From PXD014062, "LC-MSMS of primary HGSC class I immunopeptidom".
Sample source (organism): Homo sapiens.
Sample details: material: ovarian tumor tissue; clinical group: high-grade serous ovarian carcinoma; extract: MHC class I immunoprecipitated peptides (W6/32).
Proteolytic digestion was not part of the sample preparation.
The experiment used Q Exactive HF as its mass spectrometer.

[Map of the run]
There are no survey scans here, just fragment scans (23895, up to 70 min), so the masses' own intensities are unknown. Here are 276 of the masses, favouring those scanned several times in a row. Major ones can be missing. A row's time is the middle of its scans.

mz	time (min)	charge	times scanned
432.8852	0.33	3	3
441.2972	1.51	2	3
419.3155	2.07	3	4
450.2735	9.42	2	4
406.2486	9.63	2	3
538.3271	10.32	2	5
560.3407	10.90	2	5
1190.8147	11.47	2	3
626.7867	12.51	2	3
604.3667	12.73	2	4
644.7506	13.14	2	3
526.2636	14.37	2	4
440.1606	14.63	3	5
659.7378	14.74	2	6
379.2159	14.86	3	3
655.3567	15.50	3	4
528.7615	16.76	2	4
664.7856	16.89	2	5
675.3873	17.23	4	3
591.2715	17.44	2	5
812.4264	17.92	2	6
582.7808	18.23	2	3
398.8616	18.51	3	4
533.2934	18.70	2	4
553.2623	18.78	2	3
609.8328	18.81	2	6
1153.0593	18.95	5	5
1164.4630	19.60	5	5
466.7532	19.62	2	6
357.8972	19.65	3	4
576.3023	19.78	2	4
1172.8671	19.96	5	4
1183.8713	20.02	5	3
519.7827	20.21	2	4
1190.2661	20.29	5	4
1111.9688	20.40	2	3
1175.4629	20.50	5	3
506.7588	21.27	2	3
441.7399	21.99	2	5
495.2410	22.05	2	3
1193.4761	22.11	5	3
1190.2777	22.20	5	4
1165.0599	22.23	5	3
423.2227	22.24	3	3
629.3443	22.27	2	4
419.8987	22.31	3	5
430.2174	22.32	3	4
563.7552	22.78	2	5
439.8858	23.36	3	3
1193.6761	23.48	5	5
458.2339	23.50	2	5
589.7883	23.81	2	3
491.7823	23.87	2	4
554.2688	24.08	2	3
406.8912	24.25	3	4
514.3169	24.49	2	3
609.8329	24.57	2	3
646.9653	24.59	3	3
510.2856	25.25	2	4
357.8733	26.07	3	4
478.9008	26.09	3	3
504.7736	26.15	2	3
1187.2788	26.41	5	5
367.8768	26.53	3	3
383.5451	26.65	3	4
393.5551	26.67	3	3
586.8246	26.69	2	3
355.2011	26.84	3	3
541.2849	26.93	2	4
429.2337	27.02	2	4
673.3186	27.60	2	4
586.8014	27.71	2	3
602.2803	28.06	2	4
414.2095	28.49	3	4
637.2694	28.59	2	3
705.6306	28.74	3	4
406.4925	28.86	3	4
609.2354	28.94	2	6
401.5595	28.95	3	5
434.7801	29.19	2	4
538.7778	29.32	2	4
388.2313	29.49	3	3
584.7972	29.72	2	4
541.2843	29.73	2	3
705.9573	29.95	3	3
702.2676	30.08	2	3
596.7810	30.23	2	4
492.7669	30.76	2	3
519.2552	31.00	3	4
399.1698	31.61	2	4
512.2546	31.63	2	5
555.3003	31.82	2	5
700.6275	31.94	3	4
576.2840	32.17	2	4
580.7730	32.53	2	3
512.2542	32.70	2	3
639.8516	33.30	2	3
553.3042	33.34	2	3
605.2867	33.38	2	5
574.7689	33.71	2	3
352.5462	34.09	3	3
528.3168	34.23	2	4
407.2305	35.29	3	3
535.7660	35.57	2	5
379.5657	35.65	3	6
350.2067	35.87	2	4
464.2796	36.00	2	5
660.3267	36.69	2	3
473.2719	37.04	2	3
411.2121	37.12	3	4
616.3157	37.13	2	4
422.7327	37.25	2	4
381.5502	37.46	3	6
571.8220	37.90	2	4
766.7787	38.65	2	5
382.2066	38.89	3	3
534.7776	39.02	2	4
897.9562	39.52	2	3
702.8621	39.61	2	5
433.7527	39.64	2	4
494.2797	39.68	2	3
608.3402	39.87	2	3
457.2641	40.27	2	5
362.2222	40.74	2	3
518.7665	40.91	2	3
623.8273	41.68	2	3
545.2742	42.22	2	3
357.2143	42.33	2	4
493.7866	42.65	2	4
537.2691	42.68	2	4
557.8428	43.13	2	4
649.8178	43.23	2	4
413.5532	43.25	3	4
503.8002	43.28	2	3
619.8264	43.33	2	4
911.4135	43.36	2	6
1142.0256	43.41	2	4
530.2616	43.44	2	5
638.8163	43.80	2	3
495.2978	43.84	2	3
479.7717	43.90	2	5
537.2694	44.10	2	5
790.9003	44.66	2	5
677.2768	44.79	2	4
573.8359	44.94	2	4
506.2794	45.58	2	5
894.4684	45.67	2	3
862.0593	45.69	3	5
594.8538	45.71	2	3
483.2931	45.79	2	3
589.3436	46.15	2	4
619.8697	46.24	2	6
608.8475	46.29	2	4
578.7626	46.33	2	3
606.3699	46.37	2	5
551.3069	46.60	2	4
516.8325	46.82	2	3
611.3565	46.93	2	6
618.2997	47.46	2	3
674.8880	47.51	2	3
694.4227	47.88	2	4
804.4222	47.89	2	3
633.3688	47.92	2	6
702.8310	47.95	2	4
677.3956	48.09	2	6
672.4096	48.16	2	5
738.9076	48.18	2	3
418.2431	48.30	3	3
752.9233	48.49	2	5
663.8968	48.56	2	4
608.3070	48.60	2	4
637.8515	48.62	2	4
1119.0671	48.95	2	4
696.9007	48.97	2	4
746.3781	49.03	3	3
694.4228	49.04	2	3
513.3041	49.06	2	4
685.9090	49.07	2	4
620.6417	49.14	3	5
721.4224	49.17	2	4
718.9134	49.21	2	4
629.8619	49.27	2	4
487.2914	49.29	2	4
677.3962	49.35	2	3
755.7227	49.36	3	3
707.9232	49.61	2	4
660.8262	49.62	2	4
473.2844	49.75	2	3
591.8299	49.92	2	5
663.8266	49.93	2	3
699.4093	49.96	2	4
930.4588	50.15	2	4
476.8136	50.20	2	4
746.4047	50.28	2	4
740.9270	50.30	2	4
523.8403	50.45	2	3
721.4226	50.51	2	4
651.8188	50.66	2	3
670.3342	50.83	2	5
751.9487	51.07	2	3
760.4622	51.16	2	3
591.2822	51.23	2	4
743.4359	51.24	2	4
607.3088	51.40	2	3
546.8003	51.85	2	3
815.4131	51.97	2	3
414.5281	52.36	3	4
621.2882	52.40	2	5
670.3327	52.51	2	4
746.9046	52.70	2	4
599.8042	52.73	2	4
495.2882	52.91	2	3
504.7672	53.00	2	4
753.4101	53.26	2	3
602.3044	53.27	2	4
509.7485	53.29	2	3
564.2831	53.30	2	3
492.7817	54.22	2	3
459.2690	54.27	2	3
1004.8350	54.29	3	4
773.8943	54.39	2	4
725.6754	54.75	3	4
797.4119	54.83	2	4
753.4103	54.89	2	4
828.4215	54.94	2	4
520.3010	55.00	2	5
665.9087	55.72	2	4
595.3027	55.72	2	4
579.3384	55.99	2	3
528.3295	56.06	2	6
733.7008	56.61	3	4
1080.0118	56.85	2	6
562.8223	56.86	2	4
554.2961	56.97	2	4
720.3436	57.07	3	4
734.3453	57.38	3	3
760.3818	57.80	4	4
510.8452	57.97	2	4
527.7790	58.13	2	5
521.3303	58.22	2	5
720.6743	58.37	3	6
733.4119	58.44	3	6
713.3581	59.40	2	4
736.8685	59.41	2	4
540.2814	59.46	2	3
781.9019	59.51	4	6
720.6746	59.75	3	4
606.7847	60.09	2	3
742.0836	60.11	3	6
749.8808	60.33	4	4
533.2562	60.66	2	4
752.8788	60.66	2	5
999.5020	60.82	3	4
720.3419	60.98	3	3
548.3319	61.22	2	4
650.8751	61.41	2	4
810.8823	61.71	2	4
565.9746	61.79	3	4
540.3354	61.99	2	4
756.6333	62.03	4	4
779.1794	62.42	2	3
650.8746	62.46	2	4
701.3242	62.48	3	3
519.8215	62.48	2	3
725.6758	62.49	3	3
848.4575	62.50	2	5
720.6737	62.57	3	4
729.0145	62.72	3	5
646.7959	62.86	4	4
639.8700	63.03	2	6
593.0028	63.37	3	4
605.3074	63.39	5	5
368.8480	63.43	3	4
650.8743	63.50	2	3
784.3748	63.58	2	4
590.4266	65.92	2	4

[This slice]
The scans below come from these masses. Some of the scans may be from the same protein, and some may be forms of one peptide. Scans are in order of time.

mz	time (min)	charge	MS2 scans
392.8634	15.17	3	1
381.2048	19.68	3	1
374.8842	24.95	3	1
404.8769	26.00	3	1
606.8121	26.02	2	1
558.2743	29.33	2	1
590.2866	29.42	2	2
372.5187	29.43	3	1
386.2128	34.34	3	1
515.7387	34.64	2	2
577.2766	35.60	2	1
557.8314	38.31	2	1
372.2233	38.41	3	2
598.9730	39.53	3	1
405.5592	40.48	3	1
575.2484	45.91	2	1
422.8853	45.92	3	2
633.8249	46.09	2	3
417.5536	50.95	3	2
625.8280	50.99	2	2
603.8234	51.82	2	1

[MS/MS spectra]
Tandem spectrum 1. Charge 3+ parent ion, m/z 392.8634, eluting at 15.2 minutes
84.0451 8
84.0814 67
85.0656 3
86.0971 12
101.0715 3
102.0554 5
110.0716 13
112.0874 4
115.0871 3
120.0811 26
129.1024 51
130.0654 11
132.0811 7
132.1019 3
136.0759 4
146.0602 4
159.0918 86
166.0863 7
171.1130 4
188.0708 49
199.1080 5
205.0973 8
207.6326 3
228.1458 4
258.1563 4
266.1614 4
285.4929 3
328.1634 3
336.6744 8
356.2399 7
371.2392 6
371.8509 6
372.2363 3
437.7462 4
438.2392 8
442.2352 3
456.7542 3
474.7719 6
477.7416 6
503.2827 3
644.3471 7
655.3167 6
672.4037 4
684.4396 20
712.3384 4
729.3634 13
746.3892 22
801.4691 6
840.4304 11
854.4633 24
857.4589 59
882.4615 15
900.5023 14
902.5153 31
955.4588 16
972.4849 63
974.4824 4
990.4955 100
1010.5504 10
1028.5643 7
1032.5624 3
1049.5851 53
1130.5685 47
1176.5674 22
Possible peptides:
  RTREEGKDW (99%)
From: Protein PRRC2B (PRRC2B, Q5JSZ5)
Ion assignments:
84.0451: imm E-H2O
84.0814: imm K-NH3
102.0554: imm E
112.0874: imm R-NH3
159.0918: imm W
205.0973: y1
207.6326: b3(2+)
258.1563: b2
328.1634: b5-NH3(2+)
336.6744: b5(2+)
477.7416: b8-H2O(2+)
655.3167: b5-NH3
712.3384: b6-NH3
729.3634: b6
840.4304: b7-NH3
857.4589: b7
955.4588: b8-NH3
972.4849: b8

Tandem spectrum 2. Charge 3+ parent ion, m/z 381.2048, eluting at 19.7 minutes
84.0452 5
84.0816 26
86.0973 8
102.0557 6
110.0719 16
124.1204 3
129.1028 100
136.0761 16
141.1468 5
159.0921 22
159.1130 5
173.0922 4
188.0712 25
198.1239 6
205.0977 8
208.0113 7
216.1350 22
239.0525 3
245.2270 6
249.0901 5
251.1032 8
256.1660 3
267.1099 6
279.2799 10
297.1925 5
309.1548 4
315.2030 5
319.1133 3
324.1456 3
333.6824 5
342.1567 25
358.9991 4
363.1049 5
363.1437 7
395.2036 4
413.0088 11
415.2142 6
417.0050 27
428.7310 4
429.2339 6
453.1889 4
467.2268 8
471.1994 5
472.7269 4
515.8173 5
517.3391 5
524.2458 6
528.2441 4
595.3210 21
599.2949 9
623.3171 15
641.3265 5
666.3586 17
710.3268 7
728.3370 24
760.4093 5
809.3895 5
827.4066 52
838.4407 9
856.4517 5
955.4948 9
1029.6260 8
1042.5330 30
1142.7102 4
Possible peptides:
  VSKVEKEHW (99%)
From: tRNA wybutosine-synthesizing protein 2 homolog (TRMT12, Q53H54)
Ion assignments:
84.0452: imm E-H2O
84.0816: imm K-NH3
102.0557: imm E
110.0719: imm H
159.0921: imm W
159.1130: a2
205.0977: y1
297.1925: b3-H2O
315.2030: b3
324.1456: y2-H2O
342.1567: y2
395.2036: internal KEH
453.1889: y3-H2O
471.1994: y3
524.2458: internal EKEH
599.2949: y4
710.3268: y5-H2O
728.3370: y5
809.3895: y6-H2O
827.4066: y6
955.4948: y7
1042.5330: y8

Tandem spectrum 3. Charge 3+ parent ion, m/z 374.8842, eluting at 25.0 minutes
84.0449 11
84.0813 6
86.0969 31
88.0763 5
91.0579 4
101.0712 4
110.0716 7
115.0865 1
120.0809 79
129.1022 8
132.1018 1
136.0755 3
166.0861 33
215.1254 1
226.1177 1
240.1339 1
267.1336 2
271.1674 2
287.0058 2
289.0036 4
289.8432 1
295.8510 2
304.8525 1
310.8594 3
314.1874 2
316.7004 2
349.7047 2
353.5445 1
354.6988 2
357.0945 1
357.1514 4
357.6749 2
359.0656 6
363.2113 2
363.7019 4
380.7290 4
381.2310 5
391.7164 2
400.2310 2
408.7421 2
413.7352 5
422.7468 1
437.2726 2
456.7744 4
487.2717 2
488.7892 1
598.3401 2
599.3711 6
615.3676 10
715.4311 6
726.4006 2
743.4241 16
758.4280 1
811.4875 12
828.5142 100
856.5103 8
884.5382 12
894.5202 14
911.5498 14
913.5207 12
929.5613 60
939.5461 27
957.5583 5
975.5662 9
Possible peptides:
  SSRRKQLTF (99%)
From: THAP domain-containing protein 3 (THAP3, Q8WTV1)
Ion assignments:
84.0449: imm Q-NH3
84.0813: imm K-NH3
86.0969: imm L/I
101.0712: imm Q
120.0809: imm F
166.0861: y1
267.1336: y2
363.2113: b6-H2O(2+)
363.7019: b6-NH3(2+)
487.2717: b4
598.3401: b5-NH3
615.3676: b5
715.4311: a6
726.4006: b6-NH3
743.4241: b6
828.5142: a7
856.5103: b7
929.5613: a8
939.5461: b8-H2O
957.5583: b8

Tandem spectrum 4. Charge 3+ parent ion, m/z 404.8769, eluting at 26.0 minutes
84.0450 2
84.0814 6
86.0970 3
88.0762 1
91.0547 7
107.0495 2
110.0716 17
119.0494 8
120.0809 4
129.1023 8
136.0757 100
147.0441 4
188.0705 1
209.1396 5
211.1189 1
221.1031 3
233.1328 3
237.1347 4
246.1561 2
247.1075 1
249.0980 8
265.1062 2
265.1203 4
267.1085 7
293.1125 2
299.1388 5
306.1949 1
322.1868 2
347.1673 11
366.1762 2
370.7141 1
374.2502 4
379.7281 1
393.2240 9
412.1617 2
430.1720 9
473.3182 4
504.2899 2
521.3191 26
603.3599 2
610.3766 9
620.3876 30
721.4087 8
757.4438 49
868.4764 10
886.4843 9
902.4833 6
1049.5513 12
Possible peptides:
  YYEHVKARF (99%)
From: Melanophilin (MLPH, Q9BV36)
Ion assignments:
84.0450: imm E-H2O
84.0814: imm K-NH3
110.0716: imm H
120.0809: imm F
136.0757: imm Y
209.1396: internal HV-CO
237.1347: internal HV
249.0980: internal EH-H2O
265.1203: internal YE-CO
267.1085: internal EH
293.1125: internal YE
299.1388: a2
322.1868: y2
366.1762: internal EHV
370.7141: y6-NH3(2+)
393.2240: y3
412.1617: internal YEH-H2O
430.1720: internal YEH
504.2899: y4-NH3
521.3191: y4
603.3599: y5-NH3
620.3876: y5
757.4438: y6
868.4764: y7-H2O
886.4843: y7
1049.5513: y8

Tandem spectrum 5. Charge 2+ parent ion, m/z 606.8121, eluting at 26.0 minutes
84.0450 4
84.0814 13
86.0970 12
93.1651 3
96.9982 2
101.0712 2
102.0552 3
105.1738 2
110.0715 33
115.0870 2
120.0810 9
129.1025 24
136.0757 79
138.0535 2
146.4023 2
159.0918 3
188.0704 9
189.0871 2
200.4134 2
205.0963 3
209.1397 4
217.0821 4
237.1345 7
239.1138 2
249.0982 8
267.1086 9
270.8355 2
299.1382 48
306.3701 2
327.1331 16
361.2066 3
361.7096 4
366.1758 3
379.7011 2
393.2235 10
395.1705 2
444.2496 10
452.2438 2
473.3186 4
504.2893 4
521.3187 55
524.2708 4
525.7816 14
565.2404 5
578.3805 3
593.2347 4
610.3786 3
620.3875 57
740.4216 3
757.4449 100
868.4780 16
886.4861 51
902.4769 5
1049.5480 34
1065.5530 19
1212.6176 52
Same neutral mass as scan 4, in a different charge state and at about the same time. Shared peaks include that scan's y3, y4, y5, y6, y7 and y8.
Possible peptides:
  YYEHVKARF (99%)
From: Melanophilin (MLPH, Q9BV36)
Ion assignments:
84.0450: imm E-H2O
84.0814: imm K-NH3
102.0552: imm E
110.0715: imm H
120.0810: imm F
136.0757: imm Y
209.1397: internal HV-CO
237.1345: internal HV
239.1138: internal EH-CO
249.0982: internal EH-H2O
267.1086: internal EH
299.1382: a2
327.1331: b2
366.1758: internal EHV
393.2235: y3
504.2893: y4-NH3
521.3187: y4
524.2708: b8(2+)
565.2404: a4
593.2347: b4
620.3875: y5
740.4216: y6-NH3
757.4449: y6
868.4780: y7-H2O
886.4861: y7
1049.5480: y8
1212.6176: parent

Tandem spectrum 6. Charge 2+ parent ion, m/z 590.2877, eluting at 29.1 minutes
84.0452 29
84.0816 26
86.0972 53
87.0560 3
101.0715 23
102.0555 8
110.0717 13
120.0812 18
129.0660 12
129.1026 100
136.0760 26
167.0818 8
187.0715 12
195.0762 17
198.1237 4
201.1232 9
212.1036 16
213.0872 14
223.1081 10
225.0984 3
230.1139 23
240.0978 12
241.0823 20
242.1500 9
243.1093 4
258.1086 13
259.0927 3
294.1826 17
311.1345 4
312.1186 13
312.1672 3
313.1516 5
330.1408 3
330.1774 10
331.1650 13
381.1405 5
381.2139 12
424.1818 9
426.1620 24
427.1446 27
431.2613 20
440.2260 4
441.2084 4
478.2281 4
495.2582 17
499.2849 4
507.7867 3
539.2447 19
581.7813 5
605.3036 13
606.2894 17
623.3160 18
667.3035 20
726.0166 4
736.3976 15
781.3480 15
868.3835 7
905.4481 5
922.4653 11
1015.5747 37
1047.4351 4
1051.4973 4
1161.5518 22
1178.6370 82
Possible peptides:
  QEADIQNSKF (99%)
From: Golgin subfamily B member 1 (GOLGB1, Q14789)
Ion assignments:
84.0452: imm E-H2O
84.0816: imm K-NH3
86.0972: imm L/I
87.0560: imm N
101.0715: a1
102.0555: imm E
120.0812: imm F
187.0715: internal AD
230.1139: a2
240.0978: b2-H2O
241.0823: b2-NH3
242.1500: internal IQ
243.1093: internal QN
258.1086: b2
294.1826: y2
311.1345: b3-H2O
312.1186: b3-NH3
312.1672: y5(2+)
330.1408: internal QNS
330.1774: internal NSK
381.2139: y3
426.1620: b4-H2O
427.1446: b4-NH3
478.2281: y4-NH3
495.2582: y4
539.2447: b5-H2O
581.7813: parent-NH3(2+)
605.3036: y5-H2O
606.2894: y5-NH3
623.3160: y5
667.3035: b6-H2O
736.3976: y6
781.3480: b7-H2O
868.3835: b8-H2O
905.4481: y8-NH3
922.4653: y8
1051.4973: y9

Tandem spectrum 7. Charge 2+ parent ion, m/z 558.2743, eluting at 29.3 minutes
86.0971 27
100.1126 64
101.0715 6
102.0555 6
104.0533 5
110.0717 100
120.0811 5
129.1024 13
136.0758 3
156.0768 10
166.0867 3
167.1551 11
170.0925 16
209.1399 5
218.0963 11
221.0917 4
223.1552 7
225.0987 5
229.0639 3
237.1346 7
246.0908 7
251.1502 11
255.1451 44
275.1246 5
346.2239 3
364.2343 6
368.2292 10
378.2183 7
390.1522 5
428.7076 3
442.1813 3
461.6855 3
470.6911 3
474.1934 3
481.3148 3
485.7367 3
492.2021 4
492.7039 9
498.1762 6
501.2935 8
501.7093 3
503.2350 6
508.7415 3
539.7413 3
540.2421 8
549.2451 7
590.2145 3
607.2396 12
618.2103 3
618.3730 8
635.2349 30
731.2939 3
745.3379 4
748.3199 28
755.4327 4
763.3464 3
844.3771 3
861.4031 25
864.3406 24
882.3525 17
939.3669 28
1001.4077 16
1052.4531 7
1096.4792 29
Possible peptides:
  NMDHHILHV (99%)
From: Prostaglandin G/H synthase 1 (PTGS1, P23219)
Ion assignments:
86.0971: imm L/I
104.0533: imm M
110.0717: imm H
218.0963: a2
223.1552: internal HI-CO
229.0639: b2-NH3
237.1346: y2-H2O
246.0908: b2
251.1502: internal HI
255.1451: y2
275.1246: internal HH
364.2343: internal HIL
368.2292: y3
378.2183: y6(2+)
390.1522: internal DHH
481.3148: y4
498.1762: b4
501.2935: internal HHIL
503.2350: internal DHHI
607.2396: a5
618.2103: b5-NH3
618.3730: y5
635.2349: b5
731.2939: b6-NH3
748.3199: b6
755.4327: y6
844.3771: b7-NH3
861.4031: b7

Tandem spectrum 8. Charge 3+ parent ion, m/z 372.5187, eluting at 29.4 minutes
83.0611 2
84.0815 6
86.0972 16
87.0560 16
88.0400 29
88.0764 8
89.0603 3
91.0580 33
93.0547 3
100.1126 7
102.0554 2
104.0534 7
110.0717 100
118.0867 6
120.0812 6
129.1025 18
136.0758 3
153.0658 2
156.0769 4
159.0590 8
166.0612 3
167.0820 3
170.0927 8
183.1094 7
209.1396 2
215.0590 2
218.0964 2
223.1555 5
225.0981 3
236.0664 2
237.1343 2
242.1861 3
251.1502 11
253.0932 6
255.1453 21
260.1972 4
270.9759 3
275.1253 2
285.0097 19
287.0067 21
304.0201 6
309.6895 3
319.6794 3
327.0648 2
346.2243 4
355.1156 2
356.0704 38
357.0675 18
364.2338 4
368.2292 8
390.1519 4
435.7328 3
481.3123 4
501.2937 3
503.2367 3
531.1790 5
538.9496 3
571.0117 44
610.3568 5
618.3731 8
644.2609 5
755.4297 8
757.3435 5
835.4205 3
Same neutral mass as scan 7, in a different charge state and at about the same time. Recurring here: that scan's y2, y3, y4, y5 and y6.
Possible peptides:
  NMDHHILHV (99%)
From: Prostaglandin G/H synthase 1 (PTGS1, P23219)
Ion assignments:
86.0972: imm L/I
87.0560: a1
88.0400: imm D
104.0534: imm M
110.0717: imm H
118.0867: y1
218.0964: a2
237.1343: y2-H2O
255.1453: y2
309.6895: y5(2+)
364.2338: internal HIL
368.2292: y3
390.1519: internal DHH
435.7328: y7(2+)
481.3123: y4
501.2937: internal HHIL
503.2367: internal DHHI
618.3731: y5
755.4297: y6

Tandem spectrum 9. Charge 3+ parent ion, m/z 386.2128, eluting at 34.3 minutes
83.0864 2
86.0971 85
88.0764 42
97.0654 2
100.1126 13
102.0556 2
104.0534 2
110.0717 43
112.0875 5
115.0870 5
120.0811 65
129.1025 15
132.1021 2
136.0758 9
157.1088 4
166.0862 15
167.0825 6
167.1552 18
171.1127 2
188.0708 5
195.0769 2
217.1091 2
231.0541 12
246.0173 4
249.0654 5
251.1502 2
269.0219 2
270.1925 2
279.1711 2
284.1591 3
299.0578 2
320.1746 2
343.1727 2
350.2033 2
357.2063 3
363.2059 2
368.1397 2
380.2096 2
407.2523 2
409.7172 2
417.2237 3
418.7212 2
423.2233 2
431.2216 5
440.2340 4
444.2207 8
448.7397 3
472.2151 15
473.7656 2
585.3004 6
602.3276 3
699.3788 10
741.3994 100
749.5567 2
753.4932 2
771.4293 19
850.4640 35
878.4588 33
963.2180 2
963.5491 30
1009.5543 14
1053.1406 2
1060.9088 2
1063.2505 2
Possible peptides:
  REGEIRHLF (99%)
From: Transcription elongation factor SPT5 (SUPT5H, O00267)
Ion assignments:
86.0971: imm L/I
102.0556: imm E
110.0717: imm H
112.0875: imm R-NH3
120.0811: imm F
166.0862: y1
251.1502: internal HL
270.1925: internal IR
279.1711: y2
343.1727: b3
380.2096: parent-H2O(3+)
407.2523: internal IRH
431.2216: b7-NH3(2+)
444.2207: a4
472.2151: b4
585.3004: b5
741.3994: b6
850.4640: a7
878.4588: b7

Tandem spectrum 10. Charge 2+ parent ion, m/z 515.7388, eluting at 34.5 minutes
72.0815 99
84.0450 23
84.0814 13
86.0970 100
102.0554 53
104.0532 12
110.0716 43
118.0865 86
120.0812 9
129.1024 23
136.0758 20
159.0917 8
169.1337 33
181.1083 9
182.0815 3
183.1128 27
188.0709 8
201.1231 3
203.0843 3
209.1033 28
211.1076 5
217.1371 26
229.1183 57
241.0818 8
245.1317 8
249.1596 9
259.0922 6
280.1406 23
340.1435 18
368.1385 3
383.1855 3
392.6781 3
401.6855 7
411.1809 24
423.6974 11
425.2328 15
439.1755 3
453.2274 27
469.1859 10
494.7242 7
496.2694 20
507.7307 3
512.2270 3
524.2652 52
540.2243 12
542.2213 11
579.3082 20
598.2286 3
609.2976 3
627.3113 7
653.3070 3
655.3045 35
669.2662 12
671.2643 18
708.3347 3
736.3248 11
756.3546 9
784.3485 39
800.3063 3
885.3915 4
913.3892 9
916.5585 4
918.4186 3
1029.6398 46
Possible peptides:
  LMAHAMEEV (99%)
From: KH domain-containing, RNA-binding, signal transduction-associated protein 1 (KHDRBS1, Q07666)
Ion assignments:
72.0815: imm V
84.0450: imm E-H2O
86.0970: imm L/I
102.0554: imm E
104.0532: imm M
110.0716: imm H
118.0865: y1
181.1083: internal AH-CO
203.0843: internal MA
209.1033: internal AH
217.1371: a2
229.1183: y2-H2O
241.0818: internal EE-H2O
245.1317: b2
259.0922: internal EE
280.1406: internal AHA
340.1435: internal MAH
392.6781: b7(2+)
411.1809: internal MAHA
425.2328: a4
453.2274: b4
469.1859: internal HAME
496.2694: a5
524.2652: b5
627.3113: a6
655.3045: b6
756.3546: a7
784.3485: b7
885.3915: a8
913.3892: b8

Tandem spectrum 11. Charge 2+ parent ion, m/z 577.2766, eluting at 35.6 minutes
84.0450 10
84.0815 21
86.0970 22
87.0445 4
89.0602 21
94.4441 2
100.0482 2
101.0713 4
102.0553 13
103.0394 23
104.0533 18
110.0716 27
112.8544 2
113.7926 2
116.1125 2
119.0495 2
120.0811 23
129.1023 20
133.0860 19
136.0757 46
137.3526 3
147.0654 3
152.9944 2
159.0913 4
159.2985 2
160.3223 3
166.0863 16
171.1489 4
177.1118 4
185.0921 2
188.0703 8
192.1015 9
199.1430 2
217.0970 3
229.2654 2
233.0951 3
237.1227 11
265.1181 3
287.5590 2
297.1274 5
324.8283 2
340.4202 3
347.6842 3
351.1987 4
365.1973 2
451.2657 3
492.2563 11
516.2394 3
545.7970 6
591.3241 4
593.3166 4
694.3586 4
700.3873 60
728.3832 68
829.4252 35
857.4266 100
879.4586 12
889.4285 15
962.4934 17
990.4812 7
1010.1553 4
Possible peptides:
  YTARVHEMF (99%)
From: ATP-binding cassette sub-family D member 1 (ABCD1, P33897)
Ion assignments:
84.0450: imm E-H2O
102.0553: imm E
104.0533: imm M
110.0716: imm H
120.0811: imm F
136.0757: imm Y
166.0863: y1
237.1227: a2
265.1181: b2
297.1274: y2
492.2563: b4
591.3241: b5
700.3873: a6
728.3832: b6
829.4252: a7
857.4266: b7
889.4285: y7
990.4812: y8

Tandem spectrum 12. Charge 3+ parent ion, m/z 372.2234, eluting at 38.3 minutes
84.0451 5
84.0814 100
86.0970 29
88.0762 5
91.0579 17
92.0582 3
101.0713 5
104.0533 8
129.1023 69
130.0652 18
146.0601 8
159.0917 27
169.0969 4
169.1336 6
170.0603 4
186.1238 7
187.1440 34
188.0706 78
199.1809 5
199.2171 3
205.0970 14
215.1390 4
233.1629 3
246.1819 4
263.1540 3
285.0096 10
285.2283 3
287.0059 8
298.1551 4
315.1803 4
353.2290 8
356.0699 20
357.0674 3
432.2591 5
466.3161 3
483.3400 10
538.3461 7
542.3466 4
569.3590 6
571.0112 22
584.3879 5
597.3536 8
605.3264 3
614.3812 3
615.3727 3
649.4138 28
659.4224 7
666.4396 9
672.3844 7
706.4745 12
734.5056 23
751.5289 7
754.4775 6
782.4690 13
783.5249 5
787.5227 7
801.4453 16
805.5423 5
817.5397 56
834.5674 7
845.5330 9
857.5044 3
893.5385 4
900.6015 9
Possible peptides:
  KGKPVRIMW (99%)
From: Polyadenylate-binding protein 1 (PABPC1, P11940) (or a close relative)
Ion assignments:
84.0814: imm K-NH3
86.0970: imm L/I
104.0533: imm M
159.0917: imm W
169.0969: b2-NH3
186.1238: b2
205.0970: y1
605.3264: y4
649.4138: b6-NH3
666.4396: b6
801.4453: y6
893.5385: b8-NH3

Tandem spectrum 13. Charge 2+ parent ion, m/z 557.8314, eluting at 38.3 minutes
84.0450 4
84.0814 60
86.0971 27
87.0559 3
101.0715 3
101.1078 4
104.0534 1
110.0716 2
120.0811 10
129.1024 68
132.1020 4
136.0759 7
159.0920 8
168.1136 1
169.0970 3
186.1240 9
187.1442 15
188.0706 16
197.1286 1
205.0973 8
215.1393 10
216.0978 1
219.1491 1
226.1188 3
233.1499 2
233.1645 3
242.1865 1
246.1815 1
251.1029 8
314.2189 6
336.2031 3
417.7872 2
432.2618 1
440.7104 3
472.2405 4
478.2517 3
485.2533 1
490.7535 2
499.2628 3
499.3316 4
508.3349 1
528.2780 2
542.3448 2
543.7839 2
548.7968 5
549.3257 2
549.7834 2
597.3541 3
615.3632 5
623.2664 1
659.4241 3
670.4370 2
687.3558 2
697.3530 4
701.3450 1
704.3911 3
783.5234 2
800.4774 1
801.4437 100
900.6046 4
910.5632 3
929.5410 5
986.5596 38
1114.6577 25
The same neutral mass as scan 12, at another charge and at about the same time. The peaks in common include that scan's b2, y1 and y6.
Possible peptides:
  KGKPVRIMW (99%)
From: Polyadenylate-binding protein 1 (PABPC1, P11940) (or a close relative)
Ion assignments:
84.0814: imm K-NH3
86.0971: imm L/I
101.1078: a1
104.0534: imm M
159.0920: imm W
168.1136: b2-H2O
169.0970: b2-NH3
186.1240: b2
197.1286: internal PV
205.0973: y1
314.2189: b3
597.3541: internal PVRIM
704.3911: y5
801.4437: y6
910.5632: b8
929.5410: y7
986.5596: y8
1114.6577: parent

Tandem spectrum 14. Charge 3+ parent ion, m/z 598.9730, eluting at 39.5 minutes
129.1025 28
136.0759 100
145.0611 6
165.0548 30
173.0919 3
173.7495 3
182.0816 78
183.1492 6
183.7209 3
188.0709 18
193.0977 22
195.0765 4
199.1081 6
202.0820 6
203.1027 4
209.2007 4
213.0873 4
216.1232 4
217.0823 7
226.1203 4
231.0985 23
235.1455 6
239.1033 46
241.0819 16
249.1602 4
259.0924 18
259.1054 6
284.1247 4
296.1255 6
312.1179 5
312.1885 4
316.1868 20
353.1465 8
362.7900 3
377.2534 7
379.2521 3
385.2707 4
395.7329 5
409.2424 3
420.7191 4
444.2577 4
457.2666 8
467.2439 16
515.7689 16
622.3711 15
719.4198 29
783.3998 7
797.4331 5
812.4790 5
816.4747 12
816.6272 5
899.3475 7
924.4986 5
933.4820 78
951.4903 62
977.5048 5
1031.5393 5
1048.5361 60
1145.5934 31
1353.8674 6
Possible peptides:
  EEAPSLRPAPPPISGGGY (99%)
From: Fibrinogen beta chain (FGB, P02675)
Ion assignments:
136.0759: imm Y
145.0611: internal SG
182.0816: y1
202.0820: internal SGG
231.0985: a2
239.1033: y2
241.0819: b2-H2O
259.0924: b2
259.1054: internal SGGG
296.1255: y3
312.1179: b3-H2O
353.1465: y4
467.2439: b9-H2O(2+)
515.7689: b10-H2O(2+)
622.3711: internal PSLRPA
783.3998: b7
933.4820: b9-H2O
951.4903: b9
1048.5361: b10
1145.5934: b11

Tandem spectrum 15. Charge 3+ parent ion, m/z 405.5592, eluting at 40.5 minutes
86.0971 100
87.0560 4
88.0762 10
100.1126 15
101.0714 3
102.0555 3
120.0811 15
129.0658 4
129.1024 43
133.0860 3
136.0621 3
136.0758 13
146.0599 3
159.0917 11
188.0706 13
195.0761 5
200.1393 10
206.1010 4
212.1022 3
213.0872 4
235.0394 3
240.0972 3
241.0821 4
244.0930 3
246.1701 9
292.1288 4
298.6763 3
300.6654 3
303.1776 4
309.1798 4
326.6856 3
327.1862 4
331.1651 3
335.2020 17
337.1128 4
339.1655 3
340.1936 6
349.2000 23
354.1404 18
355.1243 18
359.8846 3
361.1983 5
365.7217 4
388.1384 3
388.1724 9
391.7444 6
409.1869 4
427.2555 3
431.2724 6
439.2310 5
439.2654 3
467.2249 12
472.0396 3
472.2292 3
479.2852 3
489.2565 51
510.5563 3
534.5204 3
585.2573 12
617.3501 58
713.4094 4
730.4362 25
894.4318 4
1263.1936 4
Possible peptides:
  QENLLKQRW (99%)
From: Trichoplein keratin filament-binding protein (TCHP, Q9BT92)
Ion assignments:
86.0971: imm L/I
87.0560: imm N
101.0714: a1
102.0555: imm E
159.0917: imm W
240.0972: b2-H2O
241.0821: b2-NH3
244.0930: internal EN
300.6654: y4-NH3(2+)
309.1798: y4(2+)
354.1404: b3-H2O
355.1243: b3-NH3
361.1983: y2
365.7217: y5(2+)
467.2249: b4-H2O
472.2292: y3-NH3
479.2852: y7(2+)
489.2565: y3
617.3501: y4
713.4094: y5-NH3
730.4362: y5

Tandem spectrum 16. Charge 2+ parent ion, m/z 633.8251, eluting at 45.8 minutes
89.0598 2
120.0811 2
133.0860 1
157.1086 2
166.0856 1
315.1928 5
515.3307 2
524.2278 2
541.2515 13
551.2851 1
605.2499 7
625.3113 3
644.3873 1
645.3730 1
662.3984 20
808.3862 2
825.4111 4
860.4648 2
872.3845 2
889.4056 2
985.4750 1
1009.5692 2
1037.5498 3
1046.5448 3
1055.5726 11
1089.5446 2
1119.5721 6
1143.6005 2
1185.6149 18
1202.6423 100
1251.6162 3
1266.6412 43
Possible peptides:
  RWM[Oxidation]DQRLVF (90%)
From: Gamma-aminobutyric acid receptor subunit pi (GABRP, O00591)
Ion assignments:
120.0811: imm F
166.0856: y1
315.1928: a2
541.2515: b4-CH4SO
551.2851: b8(2+)
605.2499: b4
625.3113: parent-NH3(2+)
645.3730: y5-NH3
662.3984: y5
825.4111: b6-CH4SO
860.4648: y7-CH4SO
872.3845: b6-NH3
889.4056: b6
985.4750: b7-NH3
1046.5448: y8-CH4SO
1266.6412: parent

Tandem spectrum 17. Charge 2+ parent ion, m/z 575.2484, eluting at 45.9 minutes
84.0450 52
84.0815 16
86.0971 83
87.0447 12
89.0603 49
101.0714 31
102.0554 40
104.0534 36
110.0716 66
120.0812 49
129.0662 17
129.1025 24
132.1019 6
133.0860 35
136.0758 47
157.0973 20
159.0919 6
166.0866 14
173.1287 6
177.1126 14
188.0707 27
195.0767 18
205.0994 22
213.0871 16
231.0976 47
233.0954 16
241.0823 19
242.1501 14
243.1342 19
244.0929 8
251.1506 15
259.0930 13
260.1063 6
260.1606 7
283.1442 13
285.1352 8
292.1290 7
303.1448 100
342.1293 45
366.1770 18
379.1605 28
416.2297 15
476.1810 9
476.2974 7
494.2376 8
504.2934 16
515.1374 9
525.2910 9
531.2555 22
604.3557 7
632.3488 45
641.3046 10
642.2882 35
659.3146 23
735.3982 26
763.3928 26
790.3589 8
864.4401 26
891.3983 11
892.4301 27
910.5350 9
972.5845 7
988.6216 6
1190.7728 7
Possible peptides:
  EETMQDIHF (99%)
From: Antiviral innate immune response effector IFIT1 (IFIT1, P09914)
Ion assignments:
84.0450: imm E-H2O
86.0971: imm L/I
101.0714: imm Q
102.0554: a1
104.0534: imm M
110.0716: imm H
120.0812: imm F
166.0866: y1
205.0994: internal TM-CO
231.0976: a2
233.0954: internal TM
241.0823: b2-H2O
244.0929: internal QD
251.1506: internal IH
259.0930: b2
260.1063: internal MQ
285.1352: y2-H2O
303.1448: y2
342.1293: b3-H2O
366.1770: internal DIH
416.2297: y3
476.1810: internal TMQD
494.2376: internal QDIH
531.2555: y4
641.3046: y5-H2O
642.2882: y5-NH3
659.3146: y5
790.3589: y6
891.3983: y7

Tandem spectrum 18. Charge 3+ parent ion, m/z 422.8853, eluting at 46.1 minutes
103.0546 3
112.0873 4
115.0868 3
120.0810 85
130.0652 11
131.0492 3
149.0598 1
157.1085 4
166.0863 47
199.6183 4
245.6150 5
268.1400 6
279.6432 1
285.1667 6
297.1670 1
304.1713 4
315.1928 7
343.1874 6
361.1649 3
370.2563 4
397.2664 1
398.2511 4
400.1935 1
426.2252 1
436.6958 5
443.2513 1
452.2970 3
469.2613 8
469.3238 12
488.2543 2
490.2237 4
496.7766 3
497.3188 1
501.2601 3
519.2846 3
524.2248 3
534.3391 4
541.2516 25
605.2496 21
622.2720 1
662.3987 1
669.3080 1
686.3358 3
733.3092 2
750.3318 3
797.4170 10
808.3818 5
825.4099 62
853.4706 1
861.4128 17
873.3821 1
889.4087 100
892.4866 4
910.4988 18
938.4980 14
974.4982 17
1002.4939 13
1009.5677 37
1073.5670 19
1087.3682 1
Same neutral mass as scan 16, in a different charge state and at about the same time. Recurring here: scan 16's b4, b6, y1 and y5.
Possible peptides:
  RWM[Oxidation]DQRLVF (99%)
From: Gamma-aminobutyric acid receptor subunit pi (GABRP, O00591)
Ion assignments:
112.0873: imm R-NH3
120.0810: imm F
166.0863: y1
245.6150: b3(2+)
285.1667: internal QR
315.1928: a2
343.1874: b2
398.2511: internal QRL
400.1935: internal DQR
426.2252: b3-CH4SO
436.6958: b6-NH3(2+)
490.2237: b3
497.3188: internal QRLV
534.3391: y4
541.2516: b4-CH4SO
605.2496: b4
662.3987: y5
669.3080: b5-CH4SO
733.3092: b5
825.4099: b6-CH4SO
861.4128: a6
889.4087: b6
938.4980: b7-CH4SO
974.4982: a7
1002.4939: b7

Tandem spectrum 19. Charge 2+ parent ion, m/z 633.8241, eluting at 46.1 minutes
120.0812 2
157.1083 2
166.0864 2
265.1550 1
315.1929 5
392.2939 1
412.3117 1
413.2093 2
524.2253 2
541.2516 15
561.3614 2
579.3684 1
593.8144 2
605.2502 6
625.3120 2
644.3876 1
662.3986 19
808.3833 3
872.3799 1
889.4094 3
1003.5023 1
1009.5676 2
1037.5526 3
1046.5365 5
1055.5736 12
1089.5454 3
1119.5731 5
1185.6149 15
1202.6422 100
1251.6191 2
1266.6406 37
The same neutral mass as scan 18, at another charge and at about the same time. Recurring here: scan 18's b4, b6, y1 and y5.
Possible peptides:
  RWM[Oxidation]DQRLVF (99%)
From: Gamma-aminobutyric acid receptor subunit pi (GABRP, O00591)
Ion assignments:
120.0812: imm F
166.0864: y1
265.1550: y2
315.1929: a2
541.2516: b4-CH4SO
605.2502: b4
625.3120: parent-NH3(2+)
662.3986: y5
872.3799: b6-NH3
889.4094: b6
1046.5365: y8-CH4SO
1266.6406: parent

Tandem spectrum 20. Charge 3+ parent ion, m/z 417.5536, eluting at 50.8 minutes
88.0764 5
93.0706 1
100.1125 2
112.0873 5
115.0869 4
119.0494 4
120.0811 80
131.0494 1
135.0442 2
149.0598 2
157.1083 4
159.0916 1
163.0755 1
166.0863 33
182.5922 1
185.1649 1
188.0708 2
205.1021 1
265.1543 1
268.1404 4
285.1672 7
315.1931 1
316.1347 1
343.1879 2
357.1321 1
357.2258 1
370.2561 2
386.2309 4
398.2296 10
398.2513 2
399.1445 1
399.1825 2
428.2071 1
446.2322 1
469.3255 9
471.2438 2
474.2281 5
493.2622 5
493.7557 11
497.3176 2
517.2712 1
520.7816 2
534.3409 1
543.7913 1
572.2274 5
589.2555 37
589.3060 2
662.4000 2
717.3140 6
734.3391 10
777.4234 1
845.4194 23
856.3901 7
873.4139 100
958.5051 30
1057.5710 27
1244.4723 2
Relative to scan 19, this peptide measures about 15.99 Da lighter. Shared peaks include that scan's y1, y2 and y5. Shifted by that mass: that scan's b4 to 589.2555, b6 to 873.4139.
Possible peptides:
  RWMDQRLVF (99%)
From: Gamma-aminobutyric acid receptor subunit pi (GABRP, O00591)
Ion assignments:
112.0873: imm R-NH3
120.0811: imm F
159.0916: imm W
166.0863: y1
265.1543: y2
285.1672: internal QR
315.1931: a2
343.1879: b2
398.2513: internal QRL
428.2071: b6-H2O(2+)
446.2322: a3
474.2281: b3
493.7557: b7(2+)
497.3176: internal QRLV
534.3409: y4
572.2274: b4-NH3
589.2555: b4
662.4000: y5
717.3140: b5
777.4234: y6
845.4194: a6
856.3901: b6-NH3
873.4139: b6

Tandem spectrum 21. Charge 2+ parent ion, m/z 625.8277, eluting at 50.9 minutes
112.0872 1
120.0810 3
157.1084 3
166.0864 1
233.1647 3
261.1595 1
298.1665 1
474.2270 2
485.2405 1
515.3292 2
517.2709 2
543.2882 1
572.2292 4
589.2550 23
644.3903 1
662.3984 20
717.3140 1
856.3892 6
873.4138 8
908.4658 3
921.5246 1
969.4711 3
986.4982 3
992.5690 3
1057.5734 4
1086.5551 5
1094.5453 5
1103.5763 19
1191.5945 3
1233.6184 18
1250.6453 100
Same neutral mass as scan 20, at another charge and at about the same time. Shared peaks include that scan's b3, b4, b5, b6, y1 and y5.
Possible peptides:
  RWMDQRLVF (99%)
From: Gamma-aminobutyric acid receptor subunit pi (GABRP, O00591)
Ion assignments:
112.0872: imm R-NH3
120.0810: imm F
166.0864: y1
474.2270: b3
485.2405: b7-NH3(2+)
543.2882: b8(2+)
572.2292: b4-NH3
589.2550: b4
662.3984: y5
717.3140: b5
856.3892: b6-NH3
873.4138: b6
908.4658: y7
969.4711: b7-NH3
986.4982: b7
1094.5453: y8
1250.6453: parent

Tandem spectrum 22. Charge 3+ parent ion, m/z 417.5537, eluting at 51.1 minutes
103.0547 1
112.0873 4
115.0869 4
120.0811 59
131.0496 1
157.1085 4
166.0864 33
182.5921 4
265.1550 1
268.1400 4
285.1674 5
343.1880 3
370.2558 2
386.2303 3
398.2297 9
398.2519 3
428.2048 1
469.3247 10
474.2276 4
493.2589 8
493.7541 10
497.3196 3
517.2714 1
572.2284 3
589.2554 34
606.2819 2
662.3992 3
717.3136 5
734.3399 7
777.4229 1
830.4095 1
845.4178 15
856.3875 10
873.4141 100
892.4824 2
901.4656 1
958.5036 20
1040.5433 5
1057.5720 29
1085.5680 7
Same precursor as scan 20 and at about the same time. Recurring here: that scan's b4, b5, b6, b7(2+), y1, y2, y5 and y6.
Possible peptides:
  RWMDQRLVF (99%)
From: Gamma-aminobutyric acid receptor subunit pi (GABRP, O00591)
Ion assignments:
112.0873: imm R-NH3
120.0811: imm F
166.0864: y1
265.1550: y2
285.1674: internal QR
343.1880: b2
398.2519: internal QRL
428.2048: b6-H2O(2+)
474.2276: b3
493.7541: b7(2+)
497.3196: internal QRLV
572.2284: b4-NH3
589.2554: b4
662.3992: y5
717.3136: b5
777.4229: y6
845.4178: a6
856.3875: b6-NH3
873.4141: b6
1057.5720: a8
1085.5680: b8

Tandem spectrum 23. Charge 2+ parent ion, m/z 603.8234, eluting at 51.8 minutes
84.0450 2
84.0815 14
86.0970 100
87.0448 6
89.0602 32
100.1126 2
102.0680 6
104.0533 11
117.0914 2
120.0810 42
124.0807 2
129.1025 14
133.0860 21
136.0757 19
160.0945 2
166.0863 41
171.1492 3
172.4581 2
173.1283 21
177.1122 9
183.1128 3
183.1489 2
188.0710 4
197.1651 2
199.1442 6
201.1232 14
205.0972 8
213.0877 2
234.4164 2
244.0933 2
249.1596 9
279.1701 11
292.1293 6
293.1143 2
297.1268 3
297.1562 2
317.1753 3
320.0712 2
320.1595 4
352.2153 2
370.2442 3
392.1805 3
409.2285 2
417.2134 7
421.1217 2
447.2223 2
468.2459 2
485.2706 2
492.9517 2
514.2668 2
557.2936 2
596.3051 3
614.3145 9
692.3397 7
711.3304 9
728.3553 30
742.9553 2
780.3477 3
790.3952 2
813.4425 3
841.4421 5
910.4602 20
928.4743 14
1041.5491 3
Possible peptides:
  KQLDENISLF (99%)
From: HEAT repeat-containing protein 1 (HEATR1, Q9H583)
Ion assignments:
84.0450: imm E-H2O
84.0815: imm K-NH3
86.0970: imm L/I
120.0810: imm F
166.0863: y1
173.1283: internal IS-CO
183.1128: internal IS-H2O
201.1232: internal IS
244.0933: internal EN
279.1701: y2
370.2442: b3
468.2459: b4-NH3
485.2706: b4
596.3051: b5-H2O
614.3145: b5
711.3304: b6-NH3
728.3553: b6
813.4425: a7
841.4421: b7
910.4602: b8-H2O
928.4743: b8
1041.5491: b9

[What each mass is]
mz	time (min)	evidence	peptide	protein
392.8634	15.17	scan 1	RTREEGKDW	PRRC2B
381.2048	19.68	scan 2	VSKVEKEHW	TRMT12
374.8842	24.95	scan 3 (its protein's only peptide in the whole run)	SSRRKQLTF	THAP3 (rests on one peptide)
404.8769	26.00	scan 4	YYEHVKARF	MLPH
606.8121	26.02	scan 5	YYEHVKARF	MLPH
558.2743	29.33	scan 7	NMDHHILHV	PTGS1
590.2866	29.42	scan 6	QEADIQNSKF	GOLGB1
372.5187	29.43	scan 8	NMDHHILHV	PTGS1
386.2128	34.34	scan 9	REGEIRHLF	SUPT5H
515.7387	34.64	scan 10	LMAHAMEEV	KHDRBS1
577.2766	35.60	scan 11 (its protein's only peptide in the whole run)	YTARVHEMF	ABCD1 (rests on one peptide)
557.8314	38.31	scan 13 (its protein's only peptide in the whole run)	KGKPVRIMW	PABPC1 (or a close relative) (rests on one peptide)
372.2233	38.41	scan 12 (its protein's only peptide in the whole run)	KGKPVRIMW	PABPC1 (or a close relative) (rests on one peptide)
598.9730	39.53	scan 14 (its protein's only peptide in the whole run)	EEAPSLRPAPPPISGGGY	FGB (rests on one peptide)
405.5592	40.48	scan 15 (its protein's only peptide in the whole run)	QENLLKQRW	TCHP (rests on one peptide)
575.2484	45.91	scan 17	EETMQDIHF	IFIT1
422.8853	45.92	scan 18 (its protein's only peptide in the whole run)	RWM[Oxidation]DQRLVF	GABRP (rests on one peptide)
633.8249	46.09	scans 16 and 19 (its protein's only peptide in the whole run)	RWM[Oxidation]DQRLVF	GABRP (rests on one peptide)
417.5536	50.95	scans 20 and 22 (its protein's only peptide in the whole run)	RWMDQRLVF	GABRP (rests on one peptide)
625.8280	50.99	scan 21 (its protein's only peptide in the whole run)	RWMDQRLVF	GABRP (rests on one peptide)
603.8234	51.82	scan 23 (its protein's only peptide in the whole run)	KQLDENISLF	HEATR1 (rests on one peptide)